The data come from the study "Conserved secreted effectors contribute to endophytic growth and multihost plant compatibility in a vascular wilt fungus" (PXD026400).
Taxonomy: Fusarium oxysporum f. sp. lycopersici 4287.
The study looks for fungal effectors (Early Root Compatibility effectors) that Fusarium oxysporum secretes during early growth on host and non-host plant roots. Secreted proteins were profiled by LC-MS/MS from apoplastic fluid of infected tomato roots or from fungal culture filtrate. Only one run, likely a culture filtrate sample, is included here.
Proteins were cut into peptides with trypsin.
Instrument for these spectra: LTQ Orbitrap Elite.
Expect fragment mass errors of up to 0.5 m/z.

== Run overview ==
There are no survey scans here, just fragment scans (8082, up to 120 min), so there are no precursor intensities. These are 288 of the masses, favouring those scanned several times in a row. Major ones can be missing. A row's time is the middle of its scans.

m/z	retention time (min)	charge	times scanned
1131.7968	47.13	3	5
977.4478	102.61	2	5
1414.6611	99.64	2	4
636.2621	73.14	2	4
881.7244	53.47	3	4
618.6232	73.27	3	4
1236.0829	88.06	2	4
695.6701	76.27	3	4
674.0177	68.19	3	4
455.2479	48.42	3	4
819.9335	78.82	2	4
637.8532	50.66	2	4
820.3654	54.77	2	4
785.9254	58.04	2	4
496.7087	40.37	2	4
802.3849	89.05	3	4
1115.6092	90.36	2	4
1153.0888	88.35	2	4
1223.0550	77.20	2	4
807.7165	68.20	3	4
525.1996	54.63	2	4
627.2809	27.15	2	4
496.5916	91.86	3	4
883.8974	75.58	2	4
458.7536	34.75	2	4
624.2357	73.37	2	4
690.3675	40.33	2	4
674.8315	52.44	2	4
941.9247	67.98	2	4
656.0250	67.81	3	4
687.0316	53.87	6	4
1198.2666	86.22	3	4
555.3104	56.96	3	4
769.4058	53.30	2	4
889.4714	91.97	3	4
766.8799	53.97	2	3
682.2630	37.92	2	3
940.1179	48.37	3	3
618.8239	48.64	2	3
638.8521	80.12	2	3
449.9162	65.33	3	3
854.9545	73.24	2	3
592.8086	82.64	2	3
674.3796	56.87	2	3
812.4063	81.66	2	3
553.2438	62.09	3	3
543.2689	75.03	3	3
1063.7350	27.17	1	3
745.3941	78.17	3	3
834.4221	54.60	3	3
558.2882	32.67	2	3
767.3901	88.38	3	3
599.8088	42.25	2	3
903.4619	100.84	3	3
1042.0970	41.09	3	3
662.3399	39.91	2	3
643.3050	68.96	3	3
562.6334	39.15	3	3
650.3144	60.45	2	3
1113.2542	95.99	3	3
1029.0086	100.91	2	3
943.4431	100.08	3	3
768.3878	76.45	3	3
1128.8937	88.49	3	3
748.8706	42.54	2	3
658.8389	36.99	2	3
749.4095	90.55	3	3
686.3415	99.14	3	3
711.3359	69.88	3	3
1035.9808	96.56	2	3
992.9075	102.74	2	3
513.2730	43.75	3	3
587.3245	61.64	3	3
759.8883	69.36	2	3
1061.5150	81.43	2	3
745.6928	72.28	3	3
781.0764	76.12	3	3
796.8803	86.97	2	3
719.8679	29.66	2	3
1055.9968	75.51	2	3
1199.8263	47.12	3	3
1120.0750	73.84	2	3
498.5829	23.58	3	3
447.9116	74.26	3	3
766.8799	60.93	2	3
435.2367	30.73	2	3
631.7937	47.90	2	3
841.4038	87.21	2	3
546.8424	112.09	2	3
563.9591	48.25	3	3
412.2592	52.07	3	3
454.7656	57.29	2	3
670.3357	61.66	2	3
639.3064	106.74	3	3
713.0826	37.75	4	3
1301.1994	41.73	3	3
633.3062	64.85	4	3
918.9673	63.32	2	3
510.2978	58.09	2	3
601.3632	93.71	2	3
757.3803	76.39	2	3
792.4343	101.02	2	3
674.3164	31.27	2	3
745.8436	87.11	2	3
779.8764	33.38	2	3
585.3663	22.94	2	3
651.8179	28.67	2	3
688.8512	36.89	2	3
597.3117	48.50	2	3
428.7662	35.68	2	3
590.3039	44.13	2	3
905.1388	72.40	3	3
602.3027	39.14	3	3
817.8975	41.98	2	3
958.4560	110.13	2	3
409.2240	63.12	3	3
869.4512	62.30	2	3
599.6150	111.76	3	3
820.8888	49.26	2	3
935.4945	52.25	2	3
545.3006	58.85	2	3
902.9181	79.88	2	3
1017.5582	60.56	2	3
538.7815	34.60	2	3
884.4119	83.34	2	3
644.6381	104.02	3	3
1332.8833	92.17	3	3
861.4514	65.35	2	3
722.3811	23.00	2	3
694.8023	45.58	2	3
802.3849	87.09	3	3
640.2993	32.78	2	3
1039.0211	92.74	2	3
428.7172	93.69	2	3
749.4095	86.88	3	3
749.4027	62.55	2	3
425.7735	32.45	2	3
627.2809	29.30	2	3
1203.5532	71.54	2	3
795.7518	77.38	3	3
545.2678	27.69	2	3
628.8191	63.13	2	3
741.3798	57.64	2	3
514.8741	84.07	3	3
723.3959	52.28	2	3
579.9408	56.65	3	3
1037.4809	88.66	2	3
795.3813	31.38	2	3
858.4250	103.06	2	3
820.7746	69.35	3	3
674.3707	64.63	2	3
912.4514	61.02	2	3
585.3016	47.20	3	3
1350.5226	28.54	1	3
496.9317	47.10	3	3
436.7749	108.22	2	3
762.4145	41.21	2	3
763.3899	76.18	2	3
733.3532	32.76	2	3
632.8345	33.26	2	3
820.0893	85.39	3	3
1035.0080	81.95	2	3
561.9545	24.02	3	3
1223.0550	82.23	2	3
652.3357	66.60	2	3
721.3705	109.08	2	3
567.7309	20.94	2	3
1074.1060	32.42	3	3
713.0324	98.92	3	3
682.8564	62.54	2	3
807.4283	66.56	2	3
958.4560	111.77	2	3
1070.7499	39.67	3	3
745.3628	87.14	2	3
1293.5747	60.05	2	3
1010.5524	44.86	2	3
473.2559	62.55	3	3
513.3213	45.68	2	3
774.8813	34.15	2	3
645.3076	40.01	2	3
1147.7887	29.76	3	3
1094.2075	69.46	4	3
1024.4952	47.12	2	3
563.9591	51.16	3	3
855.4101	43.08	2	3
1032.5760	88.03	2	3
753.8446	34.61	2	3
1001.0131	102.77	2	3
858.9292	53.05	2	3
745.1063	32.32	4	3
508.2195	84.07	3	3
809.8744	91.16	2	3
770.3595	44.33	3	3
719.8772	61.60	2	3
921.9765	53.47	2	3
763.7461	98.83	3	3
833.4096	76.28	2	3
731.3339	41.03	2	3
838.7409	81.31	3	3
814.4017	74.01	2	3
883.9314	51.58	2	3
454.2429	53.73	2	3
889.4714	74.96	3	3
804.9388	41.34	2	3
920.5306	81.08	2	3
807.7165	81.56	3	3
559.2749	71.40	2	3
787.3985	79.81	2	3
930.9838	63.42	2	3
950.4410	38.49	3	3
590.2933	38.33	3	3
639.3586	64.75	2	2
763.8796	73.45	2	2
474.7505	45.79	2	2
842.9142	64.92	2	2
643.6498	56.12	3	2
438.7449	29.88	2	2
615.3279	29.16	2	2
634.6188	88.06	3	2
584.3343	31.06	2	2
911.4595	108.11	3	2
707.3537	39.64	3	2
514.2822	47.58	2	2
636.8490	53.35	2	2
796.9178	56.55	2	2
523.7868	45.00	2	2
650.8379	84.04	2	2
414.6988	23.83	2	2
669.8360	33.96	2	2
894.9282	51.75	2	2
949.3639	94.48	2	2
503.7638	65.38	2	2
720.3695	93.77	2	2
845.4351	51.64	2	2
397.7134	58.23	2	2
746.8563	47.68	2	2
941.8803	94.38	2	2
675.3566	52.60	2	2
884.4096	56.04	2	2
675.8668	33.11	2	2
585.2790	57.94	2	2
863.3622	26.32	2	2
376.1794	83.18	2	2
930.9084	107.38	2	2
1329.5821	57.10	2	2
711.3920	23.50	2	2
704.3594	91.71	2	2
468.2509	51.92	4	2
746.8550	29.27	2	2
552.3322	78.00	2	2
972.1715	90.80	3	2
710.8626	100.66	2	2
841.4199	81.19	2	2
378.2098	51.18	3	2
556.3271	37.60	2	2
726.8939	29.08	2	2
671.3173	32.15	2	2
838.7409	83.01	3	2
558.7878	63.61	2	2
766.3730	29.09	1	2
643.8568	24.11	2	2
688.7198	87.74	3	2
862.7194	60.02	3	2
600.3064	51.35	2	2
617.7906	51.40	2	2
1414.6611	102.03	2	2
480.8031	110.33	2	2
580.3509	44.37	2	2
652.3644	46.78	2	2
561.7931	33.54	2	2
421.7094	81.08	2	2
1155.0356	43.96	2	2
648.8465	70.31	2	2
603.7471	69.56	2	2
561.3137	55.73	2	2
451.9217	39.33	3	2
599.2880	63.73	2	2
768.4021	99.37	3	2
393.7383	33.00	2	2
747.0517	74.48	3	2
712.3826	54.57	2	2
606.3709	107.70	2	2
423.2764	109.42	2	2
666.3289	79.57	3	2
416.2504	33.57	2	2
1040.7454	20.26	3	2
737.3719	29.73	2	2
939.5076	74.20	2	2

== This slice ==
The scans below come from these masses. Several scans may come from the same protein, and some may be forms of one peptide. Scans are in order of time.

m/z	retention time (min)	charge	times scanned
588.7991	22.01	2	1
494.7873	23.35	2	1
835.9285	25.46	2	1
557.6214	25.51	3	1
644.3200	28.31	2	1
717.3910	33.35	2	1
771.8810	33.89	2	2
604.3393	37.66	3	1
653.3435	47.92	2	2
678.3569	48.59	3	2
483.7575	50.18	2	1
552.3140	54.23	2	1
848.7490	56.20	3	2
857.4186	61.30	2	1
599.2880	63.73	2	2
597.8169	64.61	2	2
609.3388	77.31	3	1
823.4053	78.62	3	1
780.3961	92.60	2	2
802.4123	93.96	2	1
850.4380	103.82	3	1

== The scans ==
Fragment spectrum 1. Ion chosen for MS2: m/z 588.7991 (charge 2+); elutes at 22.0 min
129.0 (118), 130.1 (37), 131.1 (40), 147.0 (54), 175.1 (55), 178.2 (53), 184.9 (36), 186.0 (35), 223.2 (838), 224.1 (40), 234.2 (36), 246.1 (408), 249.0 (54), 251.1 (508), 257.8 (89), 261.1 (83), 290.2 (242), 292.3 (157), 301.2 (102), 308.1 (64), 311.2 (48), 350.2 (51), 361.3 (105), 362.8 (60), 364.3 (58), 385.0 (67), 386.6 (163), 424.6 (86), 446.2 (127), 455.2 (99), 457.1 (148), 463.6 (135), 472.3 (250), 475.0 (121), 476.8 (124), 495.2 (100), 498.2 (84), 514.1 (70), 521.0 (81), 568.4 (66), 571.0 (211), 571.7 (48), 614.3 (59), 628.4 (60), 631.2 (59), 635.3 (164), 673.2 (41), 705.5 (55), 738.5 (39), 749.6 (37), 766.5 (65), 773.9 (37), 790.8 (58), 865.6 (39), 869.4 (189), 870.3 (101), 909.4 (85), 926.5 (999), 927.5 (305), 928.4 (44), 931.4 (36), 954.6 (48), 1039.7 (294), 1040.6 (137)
What it could be:
1) HLGPHYPEAR	confident
Peak annotations: y1 (175.1) | a2 (223.2) | y2 (246.1) | b2 (251.1) | b3-H2O (290.2) | b3 (308.1) | y4 (472.3) | y5 (635.3) | b6 (705.5) | y7 (869.4) | y7 M+1 (870.3) | y8-NH3 (909.4) | y8 (926.5) | y8 M+1 (927.5) | b8 (931.4) | y9 (1039.7) | y9 M+1 (1040.6)

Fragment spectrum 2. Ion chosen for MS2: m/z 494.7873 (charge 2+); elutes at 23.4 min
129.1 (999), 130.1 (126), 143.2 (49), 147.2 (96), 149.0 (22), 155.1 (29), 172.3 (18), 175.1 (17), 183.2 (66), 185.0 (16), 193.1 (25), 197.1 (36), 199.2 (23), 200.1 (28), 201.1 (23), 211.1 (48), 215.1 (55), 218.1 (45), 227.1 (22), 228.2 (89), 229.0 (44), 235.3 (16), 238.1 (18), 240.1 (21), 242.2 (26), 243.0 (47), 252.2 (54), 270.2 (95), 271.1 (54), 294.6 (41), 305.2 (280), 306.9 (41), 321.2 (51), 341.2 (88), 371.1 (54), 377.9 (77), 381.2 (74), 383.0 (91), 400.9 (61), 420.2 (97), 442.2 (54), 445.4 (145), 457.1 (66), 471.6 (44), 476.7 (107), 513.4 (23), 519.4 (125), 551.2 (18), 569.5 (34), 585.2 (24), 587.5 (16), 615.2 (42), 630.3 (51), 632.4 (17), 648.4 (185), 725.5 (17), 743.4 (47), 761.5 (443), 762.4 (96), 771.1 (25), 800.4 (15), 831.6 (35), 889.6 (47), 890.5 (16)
What it could be:
1) VKLEVDSAK	confident
Peak annotations: y1-H2O (129.1) | y1 (147.2) | b2-NH3 (211.1) | y2 (218.1) | b2 (228.2) | y3 (305.2) | b3 (341.2) | y7(2+) (381.2) | y4 (420.2) | y8(2+) (445.4) | y5 (519.4) | b5 (569.5) | y6-H2O (630.3) | y6 (648.4) | y7 (761.5) | y7 M+1 (762.4) | y8 (889.6) | y8 M+1 (890.5)

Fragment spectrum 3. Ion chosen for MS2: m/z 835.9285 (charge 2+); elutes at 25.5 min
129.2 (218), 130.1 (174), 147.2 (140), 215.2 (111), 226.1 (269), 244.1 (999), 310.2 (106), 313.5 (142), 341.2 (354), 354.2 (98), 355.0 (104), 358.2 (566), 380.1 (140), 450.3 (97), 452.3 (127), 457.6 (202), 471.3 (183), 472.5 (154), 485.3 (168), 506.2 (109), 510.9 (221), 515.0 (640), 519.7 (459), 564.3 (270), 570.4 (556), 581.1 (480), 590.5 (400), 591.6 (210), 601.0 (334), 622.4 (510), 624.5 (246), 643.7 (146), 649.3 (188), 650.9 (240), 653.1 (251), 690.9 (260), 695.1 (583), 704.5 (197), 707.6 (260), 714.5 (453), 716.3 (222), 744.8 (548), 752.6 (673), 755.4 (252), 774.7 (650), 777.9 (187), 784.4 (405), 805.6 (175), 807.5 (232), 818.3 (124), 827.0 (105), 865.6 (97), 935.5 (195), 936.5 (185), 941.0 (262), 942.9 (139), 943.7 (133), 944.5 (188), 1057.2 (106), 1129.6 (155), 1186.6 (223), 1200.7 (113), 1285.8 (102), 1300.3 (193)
What it could be:
1) KDQIGGHAETYINPK	confident
Peak annotations: y1-H2O (129.2) | y1 (147.2) | b2-H2O or y2-H2O (226.1) | y2 or b2 (244.1) | y3-NH3 (341.2) | b3-H2O (354.2) | b3-NH3 (355.0) | y3 (358.2) | y4 (471.3) | b4 (485.3) | b11(2+) (601.0) | y13(2+) or b13(2+) (714.5) | b8 (807.5) | parent-H2O(2+) (827.0) | y8 (935.5) | y10 (1129.6) | y11 (1186.6) | b11 (1200.7)

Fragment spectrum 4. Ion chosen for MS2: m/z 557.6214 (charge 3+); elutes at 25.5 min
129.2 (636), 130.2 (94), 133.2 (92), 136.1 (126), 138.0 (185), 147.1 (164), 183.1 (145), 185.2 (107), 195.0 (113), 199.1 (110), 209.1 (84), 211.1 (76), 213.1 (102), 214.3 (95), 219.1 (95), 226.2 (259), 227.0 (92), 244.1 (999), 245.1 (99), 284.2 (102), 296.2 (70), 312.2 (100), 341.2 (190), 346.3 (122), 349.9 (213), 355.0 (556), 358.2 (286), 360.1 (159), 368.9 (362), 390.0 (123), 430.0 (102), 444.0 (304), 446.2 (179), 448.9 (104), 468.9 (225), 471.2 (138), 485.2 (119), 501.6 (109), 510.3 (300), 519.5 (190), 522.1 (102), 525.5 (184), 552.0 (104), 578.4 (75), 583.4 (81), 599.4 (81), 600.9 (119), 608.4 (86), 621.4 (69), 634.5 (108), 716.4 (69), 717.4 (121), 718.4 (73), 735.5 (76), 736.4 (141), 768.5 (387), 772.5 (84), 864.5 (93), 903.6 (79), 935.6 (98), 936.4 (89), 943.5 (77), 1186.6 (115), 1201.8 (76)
The same neutral mass as scan 3, at another charge and at about the same time. Recurring here: scan 3's b4, b11(2+), y1, y3 and y11.
What it could be:
1) KDQIGGHAETYINPK	confident
Peak annotations: y1-H2O (129.2) | imm(Y) (136.1) | y1 (147.1) | y2 or b2 (244.1) | y3 (358.2) | b7(2+) (368.9) | b9(2+) (468.9) | b4 (485.2) | b10-H2O(2+) (510.3) | b10(2+) (519.5) | b6 (599.4) | b11(2+) (600.9) | y5 (634.5) | y6-H2O (717.4) | y6 (735.5) | b7 (736.4) | y7 (864.5) | y11 (1186.6)

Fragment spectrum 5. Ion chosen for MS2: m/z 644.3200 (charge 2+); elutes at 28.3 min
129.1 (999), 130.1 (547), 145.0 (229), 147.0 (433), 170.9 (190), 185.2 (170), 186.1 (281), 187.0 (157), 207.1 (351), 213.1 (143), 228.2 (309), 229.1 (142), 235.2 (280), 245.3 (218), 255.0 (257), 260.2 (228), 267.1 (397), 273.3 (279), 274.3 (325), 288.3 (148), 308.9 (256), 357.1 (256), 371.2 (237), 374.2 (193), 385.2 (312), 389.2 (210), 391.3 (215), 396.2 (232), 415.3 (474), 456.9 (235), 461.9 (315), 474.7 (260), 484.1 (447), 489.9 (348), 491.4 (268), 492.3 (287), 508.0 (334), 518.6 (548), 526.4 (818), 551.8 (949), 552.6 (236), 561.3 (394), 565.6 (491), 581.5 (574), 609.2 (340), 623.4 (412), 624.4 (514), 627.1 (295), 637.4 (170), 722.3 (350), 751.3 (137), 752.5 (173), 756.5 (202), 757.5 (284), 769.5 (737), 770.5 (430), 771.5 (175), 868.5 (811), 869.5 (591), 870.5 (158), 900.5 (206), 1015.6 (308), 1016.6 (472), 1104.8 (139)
What it could be:
1) GAGSFVNEHEIK	confident
Peak annotations: b2 (129.1) | y1 (147.0) | b3 (186.1) | a4 (245.3) | y2 (260.2) | b4 (273.3) | y3-H2O (371.2) | y6(2+) (385.2) | y3 (389.2) | y4 (526.4) | y9(2+) (551.8) | y5-H2O (637.4) | y6 (769.5) | y6 M+1 (770.5) | y7 (868.5) | y8 (1015.6)

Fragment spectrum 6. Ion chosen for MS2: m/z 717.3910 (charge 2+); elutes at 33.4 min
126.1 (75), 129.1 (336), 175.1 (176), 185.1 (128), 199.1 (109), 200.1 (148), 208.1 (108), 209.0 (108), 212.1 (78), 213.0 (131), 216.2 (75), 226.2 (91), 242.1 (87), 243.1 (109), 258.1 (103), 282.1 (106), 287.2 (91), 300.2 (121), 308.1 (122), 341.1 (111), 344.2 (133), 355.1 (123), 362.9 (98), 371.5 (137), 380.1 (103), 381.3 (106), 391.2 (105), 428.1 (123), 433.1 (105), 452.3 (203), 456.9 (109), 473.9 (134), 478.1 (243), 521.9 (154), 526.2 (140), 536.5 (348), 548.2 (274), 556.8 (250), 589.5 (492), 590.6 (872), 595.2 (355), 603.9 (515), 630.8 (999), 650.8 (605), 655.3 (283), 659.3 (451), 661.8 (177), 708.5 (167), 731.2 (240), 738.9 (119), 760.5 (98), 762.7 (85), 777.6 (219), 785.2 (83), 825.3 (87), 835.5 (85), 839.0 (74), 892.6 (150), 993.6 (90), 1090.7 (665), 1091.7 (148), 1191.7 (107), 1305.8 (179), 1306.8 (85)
What it could be:
1) KNTPTDGAYVIVR	confident
Peak annotations: y1 (175.1) | b2-NH3 (226.2) | b2 (243.1) | b3 (344.2) | parent-H2O(2+) (708.5) | y7-NH3 (760.5) | y7 (777.6) | y8 (892.6) | y9 (993.6) | y10 (1090.7) | y10 M+1 (1091.7) | y11 (1191.7) | y12 (1305.8) | y12 M+1 (1306.8)

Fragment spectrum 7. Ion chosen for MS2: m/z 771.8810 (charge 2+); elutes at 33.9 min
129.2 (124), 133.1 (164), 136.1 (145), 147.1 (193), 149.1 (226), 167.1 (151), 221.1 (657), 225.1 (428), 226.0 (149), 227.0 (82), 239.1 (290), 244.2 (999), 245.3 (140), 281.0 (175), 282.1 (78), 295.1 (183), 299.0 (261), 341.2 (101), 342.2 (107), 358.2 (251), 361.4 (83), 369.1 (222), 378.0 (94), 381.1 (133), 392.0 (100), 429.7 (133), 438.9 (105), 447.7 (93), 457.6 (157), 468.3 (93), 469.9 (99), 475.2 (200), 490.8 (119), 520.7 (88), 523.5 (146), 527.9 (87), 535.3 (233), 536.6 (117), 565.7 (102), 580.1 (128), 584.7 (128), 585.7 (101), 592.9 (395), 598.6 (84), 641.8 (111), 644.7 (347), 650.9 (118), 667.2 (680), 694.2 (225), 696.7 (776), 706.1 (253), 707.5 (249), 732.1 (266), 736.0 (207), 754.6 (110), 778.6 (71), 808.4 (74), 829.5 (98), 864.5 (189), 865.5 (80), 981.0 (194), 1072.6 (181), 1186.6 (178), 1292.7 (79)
Compared with scan 4, this peptide measures about 128.09 Da lighter. Recurring here: that scan's y1, y3, y7 and y11.
What it could be:
1) DQIGGHAETYINPK	confident
Peak annotations: y1-H2O (129.2) | imm(Y) (136.1) | y1 (147.1) | y2 or b2 (244.2) | y3-NH3 (341.2) | y3 (358.2) | y8(2+) (468.3) | b8 (808.4) | y7 (864.5) | y7 M+1 (865.5) | y9 or b10 (1072.6) | y11 (1186.6)

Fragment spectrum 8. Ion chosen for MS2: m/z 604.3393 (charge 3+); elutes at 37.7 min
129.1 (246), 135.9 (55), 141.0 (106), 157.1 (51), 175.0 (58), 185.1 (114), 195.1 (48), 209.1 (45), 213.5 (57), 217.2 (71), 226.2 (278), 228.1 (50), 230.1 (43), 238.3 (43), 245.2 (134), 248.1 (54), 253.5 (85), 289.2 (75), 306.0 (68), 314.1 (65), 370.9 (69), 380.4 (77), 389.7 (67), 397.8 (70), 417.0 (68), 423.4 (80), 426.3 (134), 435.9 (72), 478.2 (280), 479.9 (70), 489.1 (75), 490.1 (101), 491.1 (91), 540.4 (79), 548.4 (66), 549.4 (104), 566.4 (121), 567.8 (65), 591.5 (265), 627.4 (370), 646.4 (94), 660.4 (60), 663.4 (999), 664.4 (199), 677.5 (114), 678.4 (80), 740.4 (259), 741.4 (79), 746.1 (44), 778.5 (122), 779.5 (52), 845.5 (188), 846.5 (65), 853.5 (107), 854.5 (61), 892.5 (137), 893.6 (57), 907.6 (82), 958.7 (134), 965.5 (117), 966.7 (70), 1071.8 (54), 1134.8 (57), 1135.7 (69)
What it could be:
1) LAVQHGAPAIILSNHGGR	confident
Peak annotations: y1 (175.0) | b2 (185.1) | y3 (289.2) | y7(2+) (370.9) | b9(2+) (423.4) | y4 (426.3) | b10(2+) (479.9) | y5 (540.4) | b5 (549.4) | y11(2+) (567.8) | y6 (627.4) | b7-NH3 (660.4) | b7 (677.5) | y7 (740.4) | y7 M+1 (741.4) | b9 (845.5) | b9 M+1 (846.5) | y8 (853.5) | y8 M+1 (854.5) | b10 (958.7) | b11 (1071.8)

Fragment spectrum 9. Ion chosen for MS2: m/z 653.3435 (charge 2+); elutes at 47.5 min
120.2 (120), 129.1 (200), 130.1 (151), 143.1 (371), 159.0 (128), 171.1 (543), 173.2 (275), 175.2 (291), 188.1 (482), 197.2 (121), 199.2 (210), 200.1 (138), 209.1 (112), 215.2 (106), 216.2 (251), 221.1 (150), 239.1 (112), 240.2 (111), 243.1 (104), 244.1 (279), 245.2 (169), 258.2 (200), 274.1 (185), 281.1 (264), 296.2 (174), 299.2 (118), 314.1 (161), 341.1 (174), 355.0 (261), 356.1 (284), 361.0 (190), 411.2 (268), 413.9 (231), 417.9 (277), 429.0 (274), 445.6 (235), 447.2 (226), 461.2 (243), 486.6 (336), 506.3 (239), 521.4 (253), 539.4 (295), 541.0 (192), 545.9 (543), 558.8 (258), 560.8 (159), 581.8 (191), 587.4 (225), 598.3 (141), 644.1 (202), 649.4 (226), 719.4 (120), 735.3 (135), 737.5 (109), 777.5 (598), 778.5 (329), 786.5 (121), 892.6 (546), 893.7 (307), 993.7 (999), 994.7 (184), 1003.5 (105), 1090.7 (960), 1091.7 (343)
Compared with scan 6, this peptide measures about 128.10 Da lighter. Shared peaks include that scan's y1, y7, y8, y9 and y10. Moved by the same mass: scan 6's b3 to 216.2 (b2 here).
What it could be:
1) NTPTDGAYVIVR	confident
Peak annotations: y1 (175.2) | a2 (188.1) | b2-NH3 (199.2) | b2 (216.2) | b3-NH3 (296.2) | y6(2+) (361.0) | y4 (486.6) | y10(2+) (545.9) | y5 (649.4) | y7 (777.5) | y7 M+1 (778.5) | y8 (892.6) | y8 M+1 (893.7) | y9 (993.7) | y9 M+1 (994.7) | y10 (1090.7) | y10 M+1 (1091.7)

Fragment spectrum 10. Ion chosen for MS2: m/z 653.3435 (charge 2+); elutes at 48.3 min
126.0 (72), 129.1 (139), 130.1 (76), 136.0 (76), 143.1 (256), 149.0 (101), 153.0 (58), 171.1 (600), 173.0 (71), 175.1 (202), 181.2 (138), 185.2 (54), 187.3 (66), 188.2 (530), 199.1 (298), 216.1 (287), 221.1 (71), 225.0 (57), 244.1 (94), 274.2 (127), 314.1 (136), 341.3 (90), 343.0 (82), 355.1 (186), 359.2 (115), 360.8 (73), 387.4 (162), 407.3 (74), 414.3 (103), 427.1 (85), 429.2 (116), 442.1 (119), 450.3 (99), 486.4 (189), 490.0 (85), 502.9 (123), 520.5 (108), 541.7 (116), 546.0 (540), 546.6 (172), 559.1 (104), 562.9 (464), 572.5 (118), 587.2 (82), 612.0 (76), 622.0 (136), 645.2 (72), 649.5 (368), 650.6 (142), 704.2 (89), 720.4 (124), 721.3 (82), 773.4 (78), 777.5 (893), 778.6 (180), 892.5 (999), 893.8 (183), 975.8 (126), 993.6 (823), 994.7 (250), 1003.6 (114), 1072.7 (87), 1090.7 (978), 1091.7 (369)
Same precursor as scan 9. Shared peaks include that scan's y4, y5, y6(2+), y7, y8, y9, y10 and y10(2+).
What it could be:
1) NTPTDGAYVIVR	confident
Peak annotations: imm(Y) (136.0) | y1 (175.1) | a2 (188.2) | b2-NH3 (199.1) | b2 (216.1) | y2 (274.2) | y6(2+) (360.8) | y3 (387.4) | b4 (414.3) | y4 (486.4) | y10(2+) (546.0) | y5 (649.5) | y5 M+1 (650.6) | y6 (720.4) | y7 (777.5) | y7 M+1 (778.6) | y8 (892.5) | y9 (993.6) | y9 M+1 (994.7) | y10 (1090.7) | y10 M+1 (1091.7)

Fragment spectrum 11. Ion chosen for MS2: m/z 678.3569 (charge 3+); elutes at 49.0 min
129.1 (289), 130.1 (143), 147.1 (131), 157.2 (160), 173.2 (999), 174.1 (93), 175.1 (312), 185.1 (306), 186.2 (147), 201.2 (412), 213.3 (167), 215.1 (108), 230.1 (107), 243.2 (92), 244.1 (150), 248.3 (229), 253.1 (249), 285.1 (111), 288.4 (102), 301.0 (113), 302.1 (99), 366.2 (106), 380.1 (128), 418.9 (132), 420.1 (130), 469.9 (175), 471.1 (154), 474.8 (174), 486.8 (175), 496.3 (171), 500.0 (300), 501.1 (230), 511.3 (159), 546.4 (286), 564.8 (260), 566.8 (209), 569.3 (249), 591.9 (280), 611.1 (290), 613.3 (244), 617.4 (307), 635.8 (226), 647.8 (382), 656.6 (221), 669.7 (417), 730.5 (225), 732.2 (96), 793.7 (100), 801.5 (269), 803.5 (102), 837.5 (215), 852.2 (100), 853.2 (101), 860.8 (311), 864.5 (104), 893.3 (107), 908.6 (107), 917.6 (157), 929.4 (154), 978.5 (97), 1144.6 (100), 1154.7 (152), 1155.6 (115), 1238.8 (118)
What it could be:
1) SLLNNSHLYHQILHDTK	confident
Peak annotations: y1-H2O (129.1) | y1 (147.1) | a2 (173.2) | b2 (201.2) | y2-H2O (230.1) | y2 (248.3) | y8(2+) (496.3) | y5 (613.3) | y13(2+) (803.5) | y7-NH3 (837.5) | y14(2+) (860.8) | y9 (1154.7) | y9 M+1 (1155.6)

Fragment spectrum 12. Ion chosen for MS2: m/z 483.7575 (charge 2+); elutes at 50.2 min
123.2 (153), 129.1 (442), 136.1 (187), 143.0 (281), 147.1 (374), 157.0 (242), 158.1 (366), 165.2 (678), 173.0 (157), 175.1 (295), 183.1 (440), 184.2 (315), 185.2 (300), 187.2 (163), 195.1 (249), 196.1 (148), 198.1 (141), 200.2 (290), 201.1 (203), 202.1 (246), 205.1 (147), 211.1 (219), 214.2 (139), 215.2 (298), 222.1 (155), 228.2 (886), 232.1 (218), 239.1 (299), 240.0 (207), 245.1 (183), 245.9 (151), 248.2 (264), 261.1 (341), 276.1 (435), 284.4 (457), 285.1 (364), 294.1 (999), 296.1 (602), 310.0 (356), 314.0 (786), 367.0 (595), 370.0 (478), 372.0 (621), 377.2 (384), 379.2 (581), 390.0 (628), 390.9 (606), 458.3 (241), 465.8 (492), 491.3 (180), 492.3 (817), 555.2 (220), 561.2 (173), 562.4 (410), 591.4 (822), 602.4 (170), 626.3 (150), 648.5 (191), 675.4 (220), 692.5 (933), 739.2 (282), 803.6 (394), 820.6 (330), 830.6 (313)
What it could be:
1) LNLANFM(+15.99)K	confident
Peak annotations: y1-H2O (129.1) | y1 (147.1) | a2 (200.2) | b2-NH3 (211.1) | b2 (228.2) | y2-H2O (276.1) | y2 (294.1) | y5(2+) (314.0) | y4 (555.2) | y5 (626.3) | y6 (739.2)

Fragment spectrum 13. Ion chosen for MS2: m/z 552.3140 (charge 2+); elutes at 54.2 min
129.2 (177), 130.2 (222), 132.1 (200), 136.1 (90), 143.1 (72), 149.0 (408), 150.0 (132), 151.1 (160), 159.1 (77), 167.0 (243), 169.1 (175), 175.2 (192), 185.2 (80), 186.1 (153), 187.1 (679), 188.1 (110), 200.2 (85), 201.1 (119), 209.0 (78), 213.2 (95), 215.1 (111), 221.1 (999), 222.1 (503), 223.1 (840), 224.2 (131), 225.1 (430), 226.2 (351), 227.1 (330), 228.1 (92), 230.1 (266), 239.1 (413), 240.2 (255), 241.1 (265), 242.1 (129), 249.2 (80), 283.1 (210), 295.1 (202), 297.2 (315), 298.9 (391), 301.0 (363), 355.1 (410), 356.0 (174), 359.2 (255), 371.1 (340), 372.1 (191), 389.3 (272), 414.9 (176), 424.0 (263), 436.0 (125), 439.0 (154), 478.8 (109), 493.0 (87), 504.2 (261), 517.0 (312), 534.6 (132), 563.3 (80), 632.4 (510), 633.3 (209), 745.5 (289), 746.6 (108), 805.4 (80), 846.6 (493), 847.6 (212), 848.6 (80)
What it could be:
1) AWTIKDLTR	confident
Peak annotations: imm(W) (159.1) | y1 (175.2) | a2 (230.1) | b3 (359.2) | y3 (389.3) | b7(2+) or y7-H2O(2+) (414.9) | y7(2+) (424.0) | y4 (504.2) | y8(2+) (517.0) | y5 (632.4) | y5 M+1 (633.3) | y6 (745.5) | y6 M+1 (746.6) | y7 (846.6) | y7 M+1 (847.6)

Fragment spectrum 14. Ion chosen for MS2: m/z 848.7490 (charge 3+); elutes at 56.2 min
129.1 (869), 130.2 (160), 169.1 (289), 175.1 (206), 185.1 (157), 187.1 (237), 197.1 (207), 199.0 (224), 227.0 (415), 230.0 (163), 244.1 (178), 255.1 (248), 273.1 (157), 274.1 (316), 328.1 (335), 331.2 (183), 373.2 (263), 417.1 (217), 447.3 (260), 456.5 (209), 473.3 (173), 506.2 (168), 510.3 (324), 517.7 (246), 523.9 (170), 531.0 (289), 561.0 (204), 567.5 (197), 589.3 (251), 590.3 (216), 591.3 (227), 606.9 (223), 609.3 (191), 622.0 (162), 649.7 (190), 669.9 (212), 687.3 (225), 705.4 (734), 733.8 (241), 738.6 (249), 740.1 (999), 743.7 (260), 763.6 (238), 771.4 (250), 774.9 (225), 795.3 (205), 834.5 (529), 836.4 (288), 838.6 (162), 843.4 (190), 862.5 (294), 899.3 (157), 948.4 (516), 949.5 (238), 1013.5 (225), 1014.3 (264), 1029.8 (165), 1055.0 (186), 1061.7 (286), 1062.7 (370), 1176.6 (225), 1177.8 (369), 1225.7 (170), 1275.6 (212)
Compared with scan 5, this peptide measures about 1256.60 Da heavier. Recurring here: that scan's b2 and b4. Moved by the same mass, divided by the ion's charge: scan 5's y6(2+) to 1013.5 (y18(2+) here).
What it could be:
1) GAGSFVNEHEIKVDLNEGGETSVR	confident
Peak annotations: b2 (129.1) | y1 (175.1) | b4-H2O (255.1) | b4 (273.1) | y2 (274.1) | y5 (591.3) | y7-H2O (687.3) | y7 (705.4) | y8 (834.5) | b9 (899.3) | y9 (948.4) | y9 M+1 (949.5) | y18(2+) (1013.5) | y10 (1061.7) | y19(2+) (1062.7) | y11 (1176.6) | y12 (1275.6)

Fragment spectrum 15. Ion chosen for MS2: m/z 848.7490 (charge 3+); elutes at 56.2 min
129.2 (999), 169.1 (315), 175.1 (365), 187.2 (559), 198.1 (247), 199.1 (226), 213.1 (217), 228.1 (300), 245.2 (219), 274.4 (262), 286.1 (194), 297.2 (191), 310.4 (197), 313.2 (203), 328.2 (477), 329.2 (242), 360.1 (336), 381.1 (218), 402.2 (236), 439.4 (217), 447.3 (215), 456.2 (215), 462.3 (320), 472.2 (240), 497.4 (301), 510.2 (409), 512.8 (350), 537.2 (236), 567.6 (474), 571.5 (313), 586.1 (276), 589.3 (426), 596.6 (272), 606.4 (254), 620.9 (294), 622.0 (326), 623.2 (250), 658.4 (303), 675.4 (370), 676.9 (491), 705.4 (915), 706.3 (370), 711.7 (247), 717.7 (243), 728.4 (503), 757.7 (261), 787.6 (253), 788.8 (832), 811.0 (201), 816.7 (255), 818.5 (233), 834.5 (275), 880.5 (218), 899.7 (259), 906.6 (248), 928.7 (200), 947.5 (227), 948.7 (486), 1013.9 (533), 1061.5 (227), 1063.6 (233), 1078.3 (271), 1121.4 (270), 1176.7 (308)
Same precursor as scan 14 and at about the same time. The peaks in common include that scan's b2, y1, y2, y7, y8, y10, y11 and y18(2+).
What it could be:
1) GAGSFVNEHEIKVDLNEGGETSVR	confident
Peak annotations: b2 (129.2) | y1 (175.1) | a4 (245.2) | y2 (274.4) | b5-H2O (402.2) | y4 (462.3) | b11(2+) (571.5) | y7 (705.4) | y7 M+1 (706.3) | y8 (834.5) | y18(2+) (1013.9) | y10 (1061.5) | y11 (1176.7)

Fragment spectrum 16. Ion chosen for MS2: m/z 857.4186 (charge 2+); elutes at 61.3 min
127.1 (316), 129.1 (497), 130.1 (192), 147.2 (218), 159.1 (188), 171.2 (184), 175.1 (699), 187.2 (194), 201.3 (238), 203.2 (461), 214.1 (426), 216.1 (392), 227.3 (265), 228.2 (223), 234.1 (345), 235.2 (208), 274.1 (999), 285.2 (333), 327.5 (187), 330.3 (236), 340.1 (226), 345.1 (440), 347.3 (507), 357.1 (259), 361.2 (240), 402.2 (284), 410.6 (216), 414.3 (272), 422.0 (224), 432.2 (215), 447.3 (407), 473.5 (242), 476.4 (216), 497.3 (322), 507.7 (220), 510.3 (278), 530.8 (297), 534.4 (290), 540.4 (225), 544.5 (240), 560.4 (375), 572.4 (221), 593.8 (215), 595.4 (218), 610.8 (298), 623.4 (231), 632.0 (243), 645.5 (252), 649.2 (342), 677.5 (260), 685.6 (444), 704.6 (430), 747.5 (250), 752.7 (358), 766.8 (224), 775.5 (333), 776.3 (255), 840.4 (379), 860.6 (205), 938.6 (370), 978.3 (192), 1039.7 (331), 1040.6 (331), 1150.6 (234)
What it could be:
1) AMAAAMQTYSQNVLSK	confident
Peak annotations: y1-H2O (129.1) | y1 (147.2) | a2 (175.1) | b2 (203.2) | y2 (234.1) | b3 (274.1) | y3-NH3 (330.3) | b4 (345.1) | y3 (347.3) | y5 (560.4) | y12(2+) (685.6) | y7 (775.5) | y8 (938.6) | y9 (1039.7) | y10-NH3 (1150.6)

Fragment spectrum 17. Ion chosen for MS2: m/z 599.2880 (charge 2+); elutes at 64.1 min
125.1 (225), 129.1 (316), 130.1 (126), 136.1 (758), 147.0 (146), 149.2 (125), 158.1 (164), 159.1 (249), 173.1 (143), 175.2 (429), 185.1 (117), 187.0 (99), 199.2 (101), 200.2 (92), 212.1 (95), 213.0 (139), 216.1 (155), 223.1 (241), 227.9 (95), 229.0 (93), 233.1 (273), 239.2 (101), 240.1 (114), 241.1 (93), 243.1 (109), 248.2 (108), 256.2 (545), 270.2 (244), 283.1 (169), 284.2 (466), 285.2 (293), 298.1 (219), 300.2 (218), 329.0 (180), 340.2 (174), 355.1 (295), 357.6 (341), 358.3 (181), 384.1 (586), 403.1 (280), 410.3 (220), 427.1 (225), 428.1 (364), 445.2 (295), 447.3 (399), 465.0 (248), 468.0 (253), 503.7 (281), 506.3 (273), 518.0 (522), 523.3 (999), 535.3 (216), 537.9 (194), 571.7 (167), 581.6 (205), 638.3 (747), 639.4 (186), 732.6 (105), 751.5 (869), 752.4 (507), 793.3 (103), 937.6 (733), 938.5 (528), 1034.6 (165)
What it could be:
1) YPWIDQGYR	confident
Peak annotations: imm(W) (159.1) | y1 (175.2) | a2 (233.1) | b2-H2O (243.1) | b3 (447.3) | y4-NH3 (506.3) | y8(2+) (518.0) | y4 (523.3) | y5 (638.3) | y5 M+1 (639.4) | y6 (751.5) | y6 M+1 (752.4) | y7 (937.6) | y7 M+1 (938.5) | y8 (1034.6)

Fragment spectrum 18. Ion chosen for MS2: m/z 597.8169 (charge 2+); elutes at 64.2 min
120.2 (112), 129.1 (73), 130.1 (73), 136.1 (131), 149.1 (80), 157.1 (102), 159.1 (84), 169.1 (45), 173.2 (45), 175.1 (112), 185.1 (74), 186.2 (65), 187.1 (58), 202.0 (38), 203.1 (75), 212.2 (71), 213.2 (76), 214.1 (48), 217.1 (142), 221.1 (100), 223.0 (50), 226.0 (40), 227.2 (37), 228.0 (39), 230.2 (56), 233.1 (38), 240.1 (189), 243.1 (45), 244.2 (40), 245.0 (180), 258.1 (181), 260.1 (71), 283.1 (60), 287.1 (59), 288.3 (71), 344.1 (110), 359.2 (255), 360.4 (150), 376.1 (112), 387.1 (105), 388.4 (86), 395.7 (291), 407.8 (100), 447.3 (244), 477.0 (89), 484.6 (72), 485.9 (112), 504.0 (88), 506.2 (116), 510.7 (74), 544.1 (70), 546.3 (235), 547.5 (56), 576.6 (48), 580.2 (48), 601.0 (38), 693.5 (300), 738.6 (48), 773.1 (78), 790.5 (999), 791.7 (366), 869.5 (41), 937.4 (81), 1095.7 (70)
What it could be:
1) VGTFPFVANSR	confident
Peak annotations: imm(F) (120.2) | a2 (129.1) | b2 (157.1) | y1 (175.1) | a3 (230.2) | b3-H2O (240.1) | b3 (258.1) | y3-NH3 (359.2) | y3 (376.1) | y7(2+) (395.7) | y4 (447.3) | y5 (546.3) | y5 M+1 (547.5) | y6 (693.5) | y7 (790.5) | y7 M+1 (791.7) | y8 (937.4) | y10 (1095.7)

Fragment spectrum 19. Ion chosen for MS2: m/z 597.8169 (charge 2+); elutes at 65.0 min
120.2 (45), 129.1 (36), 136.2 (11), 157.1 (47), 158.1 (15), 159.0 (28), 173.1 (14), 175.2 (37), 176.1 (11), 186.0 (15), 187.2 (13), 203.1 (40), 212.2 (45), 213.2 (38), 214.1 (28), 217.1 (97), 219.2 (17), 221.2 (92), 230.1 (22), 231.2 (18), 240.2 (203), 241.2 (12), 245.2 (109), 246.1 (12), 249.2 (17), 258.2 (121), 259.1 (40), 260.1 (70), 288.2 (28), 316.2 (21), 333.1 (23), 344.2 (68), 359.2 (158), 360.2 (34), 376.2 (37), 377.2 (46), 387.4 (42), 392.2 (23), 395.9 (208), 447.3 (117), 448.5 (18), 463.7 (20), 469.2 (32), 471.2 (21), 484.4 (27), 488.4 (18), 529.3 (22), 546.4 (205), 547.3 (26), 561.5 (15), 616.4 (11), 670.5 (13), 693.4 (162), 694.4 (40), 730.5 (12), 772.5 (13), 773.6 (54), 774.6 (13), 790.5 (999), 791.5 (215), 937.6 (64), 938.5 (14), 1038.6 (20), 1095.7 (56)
The same precursor as scan 18. Recurring here: scan 18's y3, y4, y5, y6, y7, y7(2+), y8 and y10.
What it could be:
1) VGTFPFVANSR	confident
Peak annotations: imm(F) (120.2) | a2 (129.1) | y1 (175.2) | b3-H2O (240.2) | y2-NH3 (245.2) | b3 (258.2) | y3-NH3 (359.2) | y3-NH3 M+1 (360.2) | y3 (376.2) | a4 (377.2) | y7(2+) (395.9) | y4 (447.3) | y8(2+) (469.2) | b5-H2O (484.4) | y5-NH3 (529.3) | y5 (546.4) | y5 M+1 (547.3) | y6 (693.4) | y6 M+1 (694.4) | y7 (790.5) | y7 M+1 (791.5) | y8 (937.6) | y8 M+1 (938.5) | y10 (1095.7)

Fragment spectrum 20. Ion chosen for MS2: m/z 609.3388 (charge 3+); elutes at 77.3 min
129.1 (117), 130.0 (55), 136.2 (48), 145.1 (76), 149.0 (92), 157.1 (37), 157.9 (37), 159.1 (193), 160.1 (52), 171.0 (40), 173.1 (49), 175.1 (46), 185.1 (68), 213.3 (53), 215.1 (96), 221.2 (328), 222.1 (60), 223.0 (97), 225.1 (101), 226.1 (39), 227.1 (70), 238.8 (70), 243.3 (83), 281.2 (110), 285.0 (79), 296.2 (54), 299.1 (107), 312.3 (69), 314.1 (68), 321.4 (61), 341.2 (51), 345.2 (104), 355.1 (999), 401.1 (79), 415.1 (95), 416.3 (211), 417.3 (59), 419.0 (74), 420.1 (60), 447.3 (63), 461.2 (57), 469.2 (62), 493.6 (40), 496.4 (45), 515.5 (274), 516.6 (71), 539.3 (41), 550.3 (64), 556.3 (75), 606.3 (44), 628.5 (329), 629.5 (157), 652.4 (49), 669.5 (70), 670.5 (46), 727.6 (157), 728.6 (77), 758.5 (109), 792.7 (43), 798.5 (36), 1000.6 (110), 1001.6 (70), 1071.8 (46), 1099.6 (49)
What it could be:
1) GGKPESIESDVVLVAIGR	confident
Peak annotations: y1 (175.1) | y2-NH3 or a3 (215.1) | b3-H2O (225.1) | b3 (243.3) | y3 (345.2) | y4 (416.3) | y4 M+1 (417.3) | b5 (469.2) | y5 (515.5) | y5 M+1 (516.6) | b6 (556.3) | y6 (628.5) | y6 M+1 (629.5) | b7-NH3 (652.4) | b7 (669.5) | y7 (727.6) | y7 M+1 (728.6) | y15(2+) (792.7) | b8 (798.5) | b10 (1000.6) | b10 M+1 (1001.6) | b11 (1099.6)

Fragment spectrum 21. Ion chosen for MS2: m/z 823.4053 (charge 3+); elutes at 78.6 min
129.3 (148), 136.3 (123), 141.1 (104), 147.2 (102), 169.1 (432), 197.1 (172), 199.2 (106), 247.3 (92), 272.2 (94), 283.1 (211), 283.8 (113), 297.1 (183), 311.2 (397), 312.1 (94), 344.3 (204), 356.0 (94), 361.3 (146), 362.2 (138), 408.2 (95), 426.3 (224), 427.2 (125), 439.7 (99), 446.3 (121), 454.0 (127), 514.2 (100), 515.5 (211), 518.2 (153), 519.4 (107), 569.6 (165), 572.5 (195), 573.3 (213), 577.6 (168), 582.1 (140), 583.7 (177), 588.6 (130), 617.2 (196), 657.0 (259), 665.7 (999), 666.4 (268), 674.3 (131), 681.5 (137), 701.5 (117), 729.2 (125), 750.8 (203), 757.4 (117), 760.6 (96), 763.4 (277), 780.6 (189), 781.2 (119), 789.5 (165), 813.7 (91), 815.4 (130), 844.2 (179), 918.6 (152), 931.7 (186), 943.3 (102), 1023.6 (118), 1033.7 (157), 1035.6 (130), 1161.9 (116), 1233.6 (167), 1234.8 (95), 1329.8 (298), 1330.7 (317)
What it could be:
1) M(+15.99)YDFTLGVPVPAQDEAEAAATKK	confident
Peak annotations: imm(Y) (136.3) | y1 (147.2) | b2 (311.2) | b3-H2O (408.2) | b3 (426.3) | b4 (573.3) | y12(2+) (617.2) | y13(2+) (665.7) | b5 (674.3) | y7-NH3 (701.5) | y15(2+) (763.4) | y8 (789.5) | y9 (918.6) | b17-H2O(2+) (931.7) | b22(2+) (1161.9) | y13 (1329.8)

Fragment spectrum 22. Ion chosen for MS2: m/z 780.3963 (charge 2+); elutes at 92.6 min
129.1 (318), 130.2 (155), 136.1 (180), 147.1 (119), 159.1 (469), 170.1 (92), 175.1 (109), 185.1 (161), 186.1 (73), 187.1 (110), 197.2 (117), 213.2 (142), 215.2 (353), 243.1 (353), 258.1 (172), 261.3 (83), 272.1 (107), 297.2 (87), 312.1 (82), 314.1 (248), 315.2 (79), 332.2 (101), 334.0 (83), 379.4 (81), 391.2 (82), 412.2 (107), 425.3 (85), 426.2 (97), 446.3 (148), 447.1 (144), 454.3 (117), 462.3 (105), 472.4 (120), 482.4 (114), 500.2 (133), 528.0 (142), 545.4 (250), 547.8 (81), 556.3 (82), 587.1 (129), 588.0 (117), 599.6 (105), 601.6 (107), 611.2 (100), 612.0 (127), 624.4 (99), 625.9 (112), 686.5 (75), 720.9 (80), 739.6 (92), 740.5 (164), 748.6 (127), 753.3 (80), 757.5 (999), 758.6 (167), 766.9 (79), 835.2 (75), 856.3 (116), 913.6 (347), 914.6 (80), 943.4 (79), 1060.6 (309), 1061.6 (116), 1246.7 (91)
What it could be:
1) ELAWFGVPDVNGQK	confident
Peak annotations: y1-H2O (129.1) | y1 (147.1) | imm(W) (159.1) | a2 (215.2) | b2 (243.1) | y2-NH3 (258.1) | b3 (314.1) | y3 (332.2) | y7(2+) (379.4) | y4 (446.3) | a4 (472.4) | b4 (500.2) | y5 (545.4) | b6-H2O (686.5) | y7 (757.5) | y7 M+1 (758.6) | y8 (856.3) | y9 (913.6) | y9 M+1 (914.6) | y10 (1060.6) | y10 M+1 (1061.6) | y11 (1246.7)

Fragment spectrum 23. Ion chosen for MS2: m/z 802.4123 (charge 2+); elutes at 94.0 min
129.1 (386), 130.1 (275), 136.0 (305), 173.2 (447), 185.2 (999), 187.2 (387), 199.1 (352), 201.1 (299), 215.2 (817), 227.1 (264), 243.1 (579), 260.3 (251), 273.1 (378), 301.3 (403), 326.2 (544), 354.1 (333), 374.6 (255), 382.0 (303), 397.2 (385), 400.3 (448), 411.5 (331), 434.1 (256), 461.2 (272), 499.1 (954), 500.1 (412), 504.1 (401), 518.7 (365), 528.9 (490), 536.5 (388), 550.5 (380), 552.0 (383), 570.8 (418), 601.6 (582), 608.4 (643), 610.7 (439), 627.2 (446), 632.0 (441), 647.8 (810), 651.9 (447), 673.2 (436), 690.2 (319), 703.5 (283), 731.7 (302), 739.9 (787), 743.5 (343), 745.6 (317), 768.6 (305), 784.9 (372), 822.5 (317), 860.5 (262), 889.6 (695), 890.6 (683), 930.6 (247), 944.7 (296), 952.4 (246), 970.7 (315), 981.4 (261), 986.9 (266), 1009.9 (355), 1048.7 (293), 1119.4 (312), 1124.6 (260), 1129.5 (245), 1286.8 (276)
What it could be: unassigned

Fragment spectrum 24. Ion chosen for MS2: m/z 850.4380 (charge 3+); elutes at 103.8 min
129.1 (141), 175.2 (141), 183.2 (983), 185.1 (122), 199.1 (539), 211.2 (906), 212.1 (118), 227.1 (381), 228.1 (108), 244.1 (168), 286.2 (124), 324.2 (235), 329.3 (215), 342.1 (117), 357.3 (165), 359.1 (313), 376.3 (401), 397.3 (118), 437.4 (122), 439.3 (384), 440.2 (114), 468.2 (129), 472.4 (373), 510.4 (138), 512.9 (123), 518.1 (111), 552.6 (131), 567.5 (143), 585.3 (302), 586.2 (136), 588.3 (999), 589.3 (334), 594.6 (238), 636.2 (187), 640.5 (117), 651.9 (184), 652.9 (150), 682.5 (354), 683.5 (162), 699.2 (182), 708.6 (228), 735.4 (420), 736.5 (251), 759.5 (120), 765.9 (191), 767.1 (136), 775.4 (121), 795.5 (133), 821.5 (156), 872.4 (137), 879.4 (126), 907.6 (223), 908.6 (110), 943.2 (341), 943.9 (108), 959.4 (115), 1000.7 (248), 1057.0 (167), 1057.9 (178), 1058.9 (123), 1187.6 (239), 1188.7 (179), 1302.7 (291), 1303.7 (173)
What it could be:
1) ILPLLDAGDIIIDGGNSHFPDSNR	confident
Peak annotations: y1 (175.2) | a2 (199.1) | b2 (227.1) | b3 (324.2) | y3 (376.3) | b4 (437.4) | y14(3+) (510.4) | y5 (588.3) | y5 M+1 (589.3) | y11(2+) (594.6) | y12(2+) (651.9) | y13(2+) (708.6) | y6 (735.4) | y22(3+) or b8-H2O (775.4) | y15(2+) (821.5) | y7 (872.4) | y17(2+) (907.6) | y18(2+) (943.2) | y8 (959.4) | y19(2+) (1000.7) | y20(2+) (1057.0) | y11 (1187.6) | y11 M+1 (1188.7) | y12 (1302.7) | y12 M+1 (1303.7)

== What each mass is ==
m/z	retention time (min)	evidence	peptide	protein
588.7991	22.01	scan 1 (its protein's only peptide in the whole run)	HLGPHYPEAR	2-methylcitrate dehydratase (A0A0J9UK22) (rests on one peptide)
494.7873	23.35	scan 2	VKLEVDSAK	Dihydrolipoyl dehydrogenase (A0A0J9V4A5)
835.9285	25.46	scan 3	KDQIGGHAETYINPK	Amine oxidase domain-containing protein (A0A0J9WVX0)
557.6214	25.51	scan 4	KDQIGGHAETYINPK	Amine oxidase domain-containing protein (A0A0J9WVX0)
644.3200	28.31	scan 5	GAGSFVNEHEIK	Dihydrolipoyl dehydrogenase (A0A0J9V4A5)
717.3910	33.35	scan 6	KNTPTDGAYVIVR	LysM domain-containing protein (A0A0J9W9L3)
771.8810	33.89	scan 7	DQIGGHAETYINPK	Amine oxidase domain-containing protein (A0A0J9WVX0)
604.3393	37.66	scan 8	LAVQHGAPAIILSNHGGR	FMN hydroxy acid dehydrogenase domain-containing protein (A0A0J9VK41)
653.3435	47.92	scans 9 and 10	NTPTDGAYVIVR	LysM domain-containing protein (A0A0J9W9L3)
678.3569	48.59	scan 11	SLLNNSHLYHQILHDTK	Dihydrolipoyl dehydrogenase (A0A0J9V4A5)
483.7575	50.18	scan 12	LNLANFM(+15.99)K	Dihydrolipoyl dehydrogenase (A0A0J9V4A5)
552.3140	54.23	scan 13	AWTIKDLTR	Extracellular membrane protein CFEM domain-containing protein (A0A0J9UGX5)
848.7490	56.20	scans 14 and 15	GAGSFVNEHEIKVDLNEGGETSVR	Dihydrolipoyl dehydrogenase (A0A0J9V4A5)
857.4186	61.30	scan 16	AMAAAMQTYSQNVLSK	Amine oxidase domain-containing protein (A0A0J9WVX0)
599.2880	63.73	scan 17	YPWIDQGYR	Amine oxidase domain-containing protein (A0A0J9WVX0)
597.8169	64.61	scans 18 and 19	VGTFPFVANSR	Dihydrolipoyl dehydrogenase (A0A0J9V4A5)
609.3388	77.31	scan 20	GGKPESIESDVVLVAIGR	Dihydrolipoyl dehydrogenase (A0A0J9V4A5)
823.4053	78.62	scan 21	M(+15.99)YDFTLGVPVPAQDEAEAAATKK	Amine oxidase domain-containing protein (A0A0J9WVX0)
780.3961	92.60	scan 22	ELAWFGVPDVNGQK	Extracellular membrane protein CFEM domain-containing protein (A0A0J9UGX5)
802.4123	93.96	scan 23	unlabelled	-
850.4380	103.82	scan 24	ILPLLDAGDIIIDGGNSHFPDSNR	6-phosphogluconate dehydrogenase, decarboxylating (A0A0J9U4M0)

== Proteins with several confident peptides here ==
- Scans 2, 5, 11, 12, 14, 15, 18, 19 and 20: 7 peptides of Dihydrolipoyl dehydrogenase (FOXG_08155, A0A0J9V4A5). These scans cover residues 92-108, 119-126, 153-176, 289-315 and 418-428 of its 508 residues.
- Scans 3, 4, 7, 16, 17 and 21: 5 peptides of Amine oxidase domain-containing protein (FOXG_17334, A0A0J9WVX0). These scans cover residues 59-73 and 116-163 of its 469 residues.
- Scans 6, 9 and 10: 2 peptides of LysM domain-containing protein (FOXG_17276, A0A0J9W9L3). These scans cover residues 86-98 of its 143 residues.
- Scans 13 and 22: 2 peptides of Extracellular membrane protein CFEM domain-containing protein (FOXG_02756, A0A0J9UGX5). These scans cover residues 199-207 and 283-296 of its 321 residues.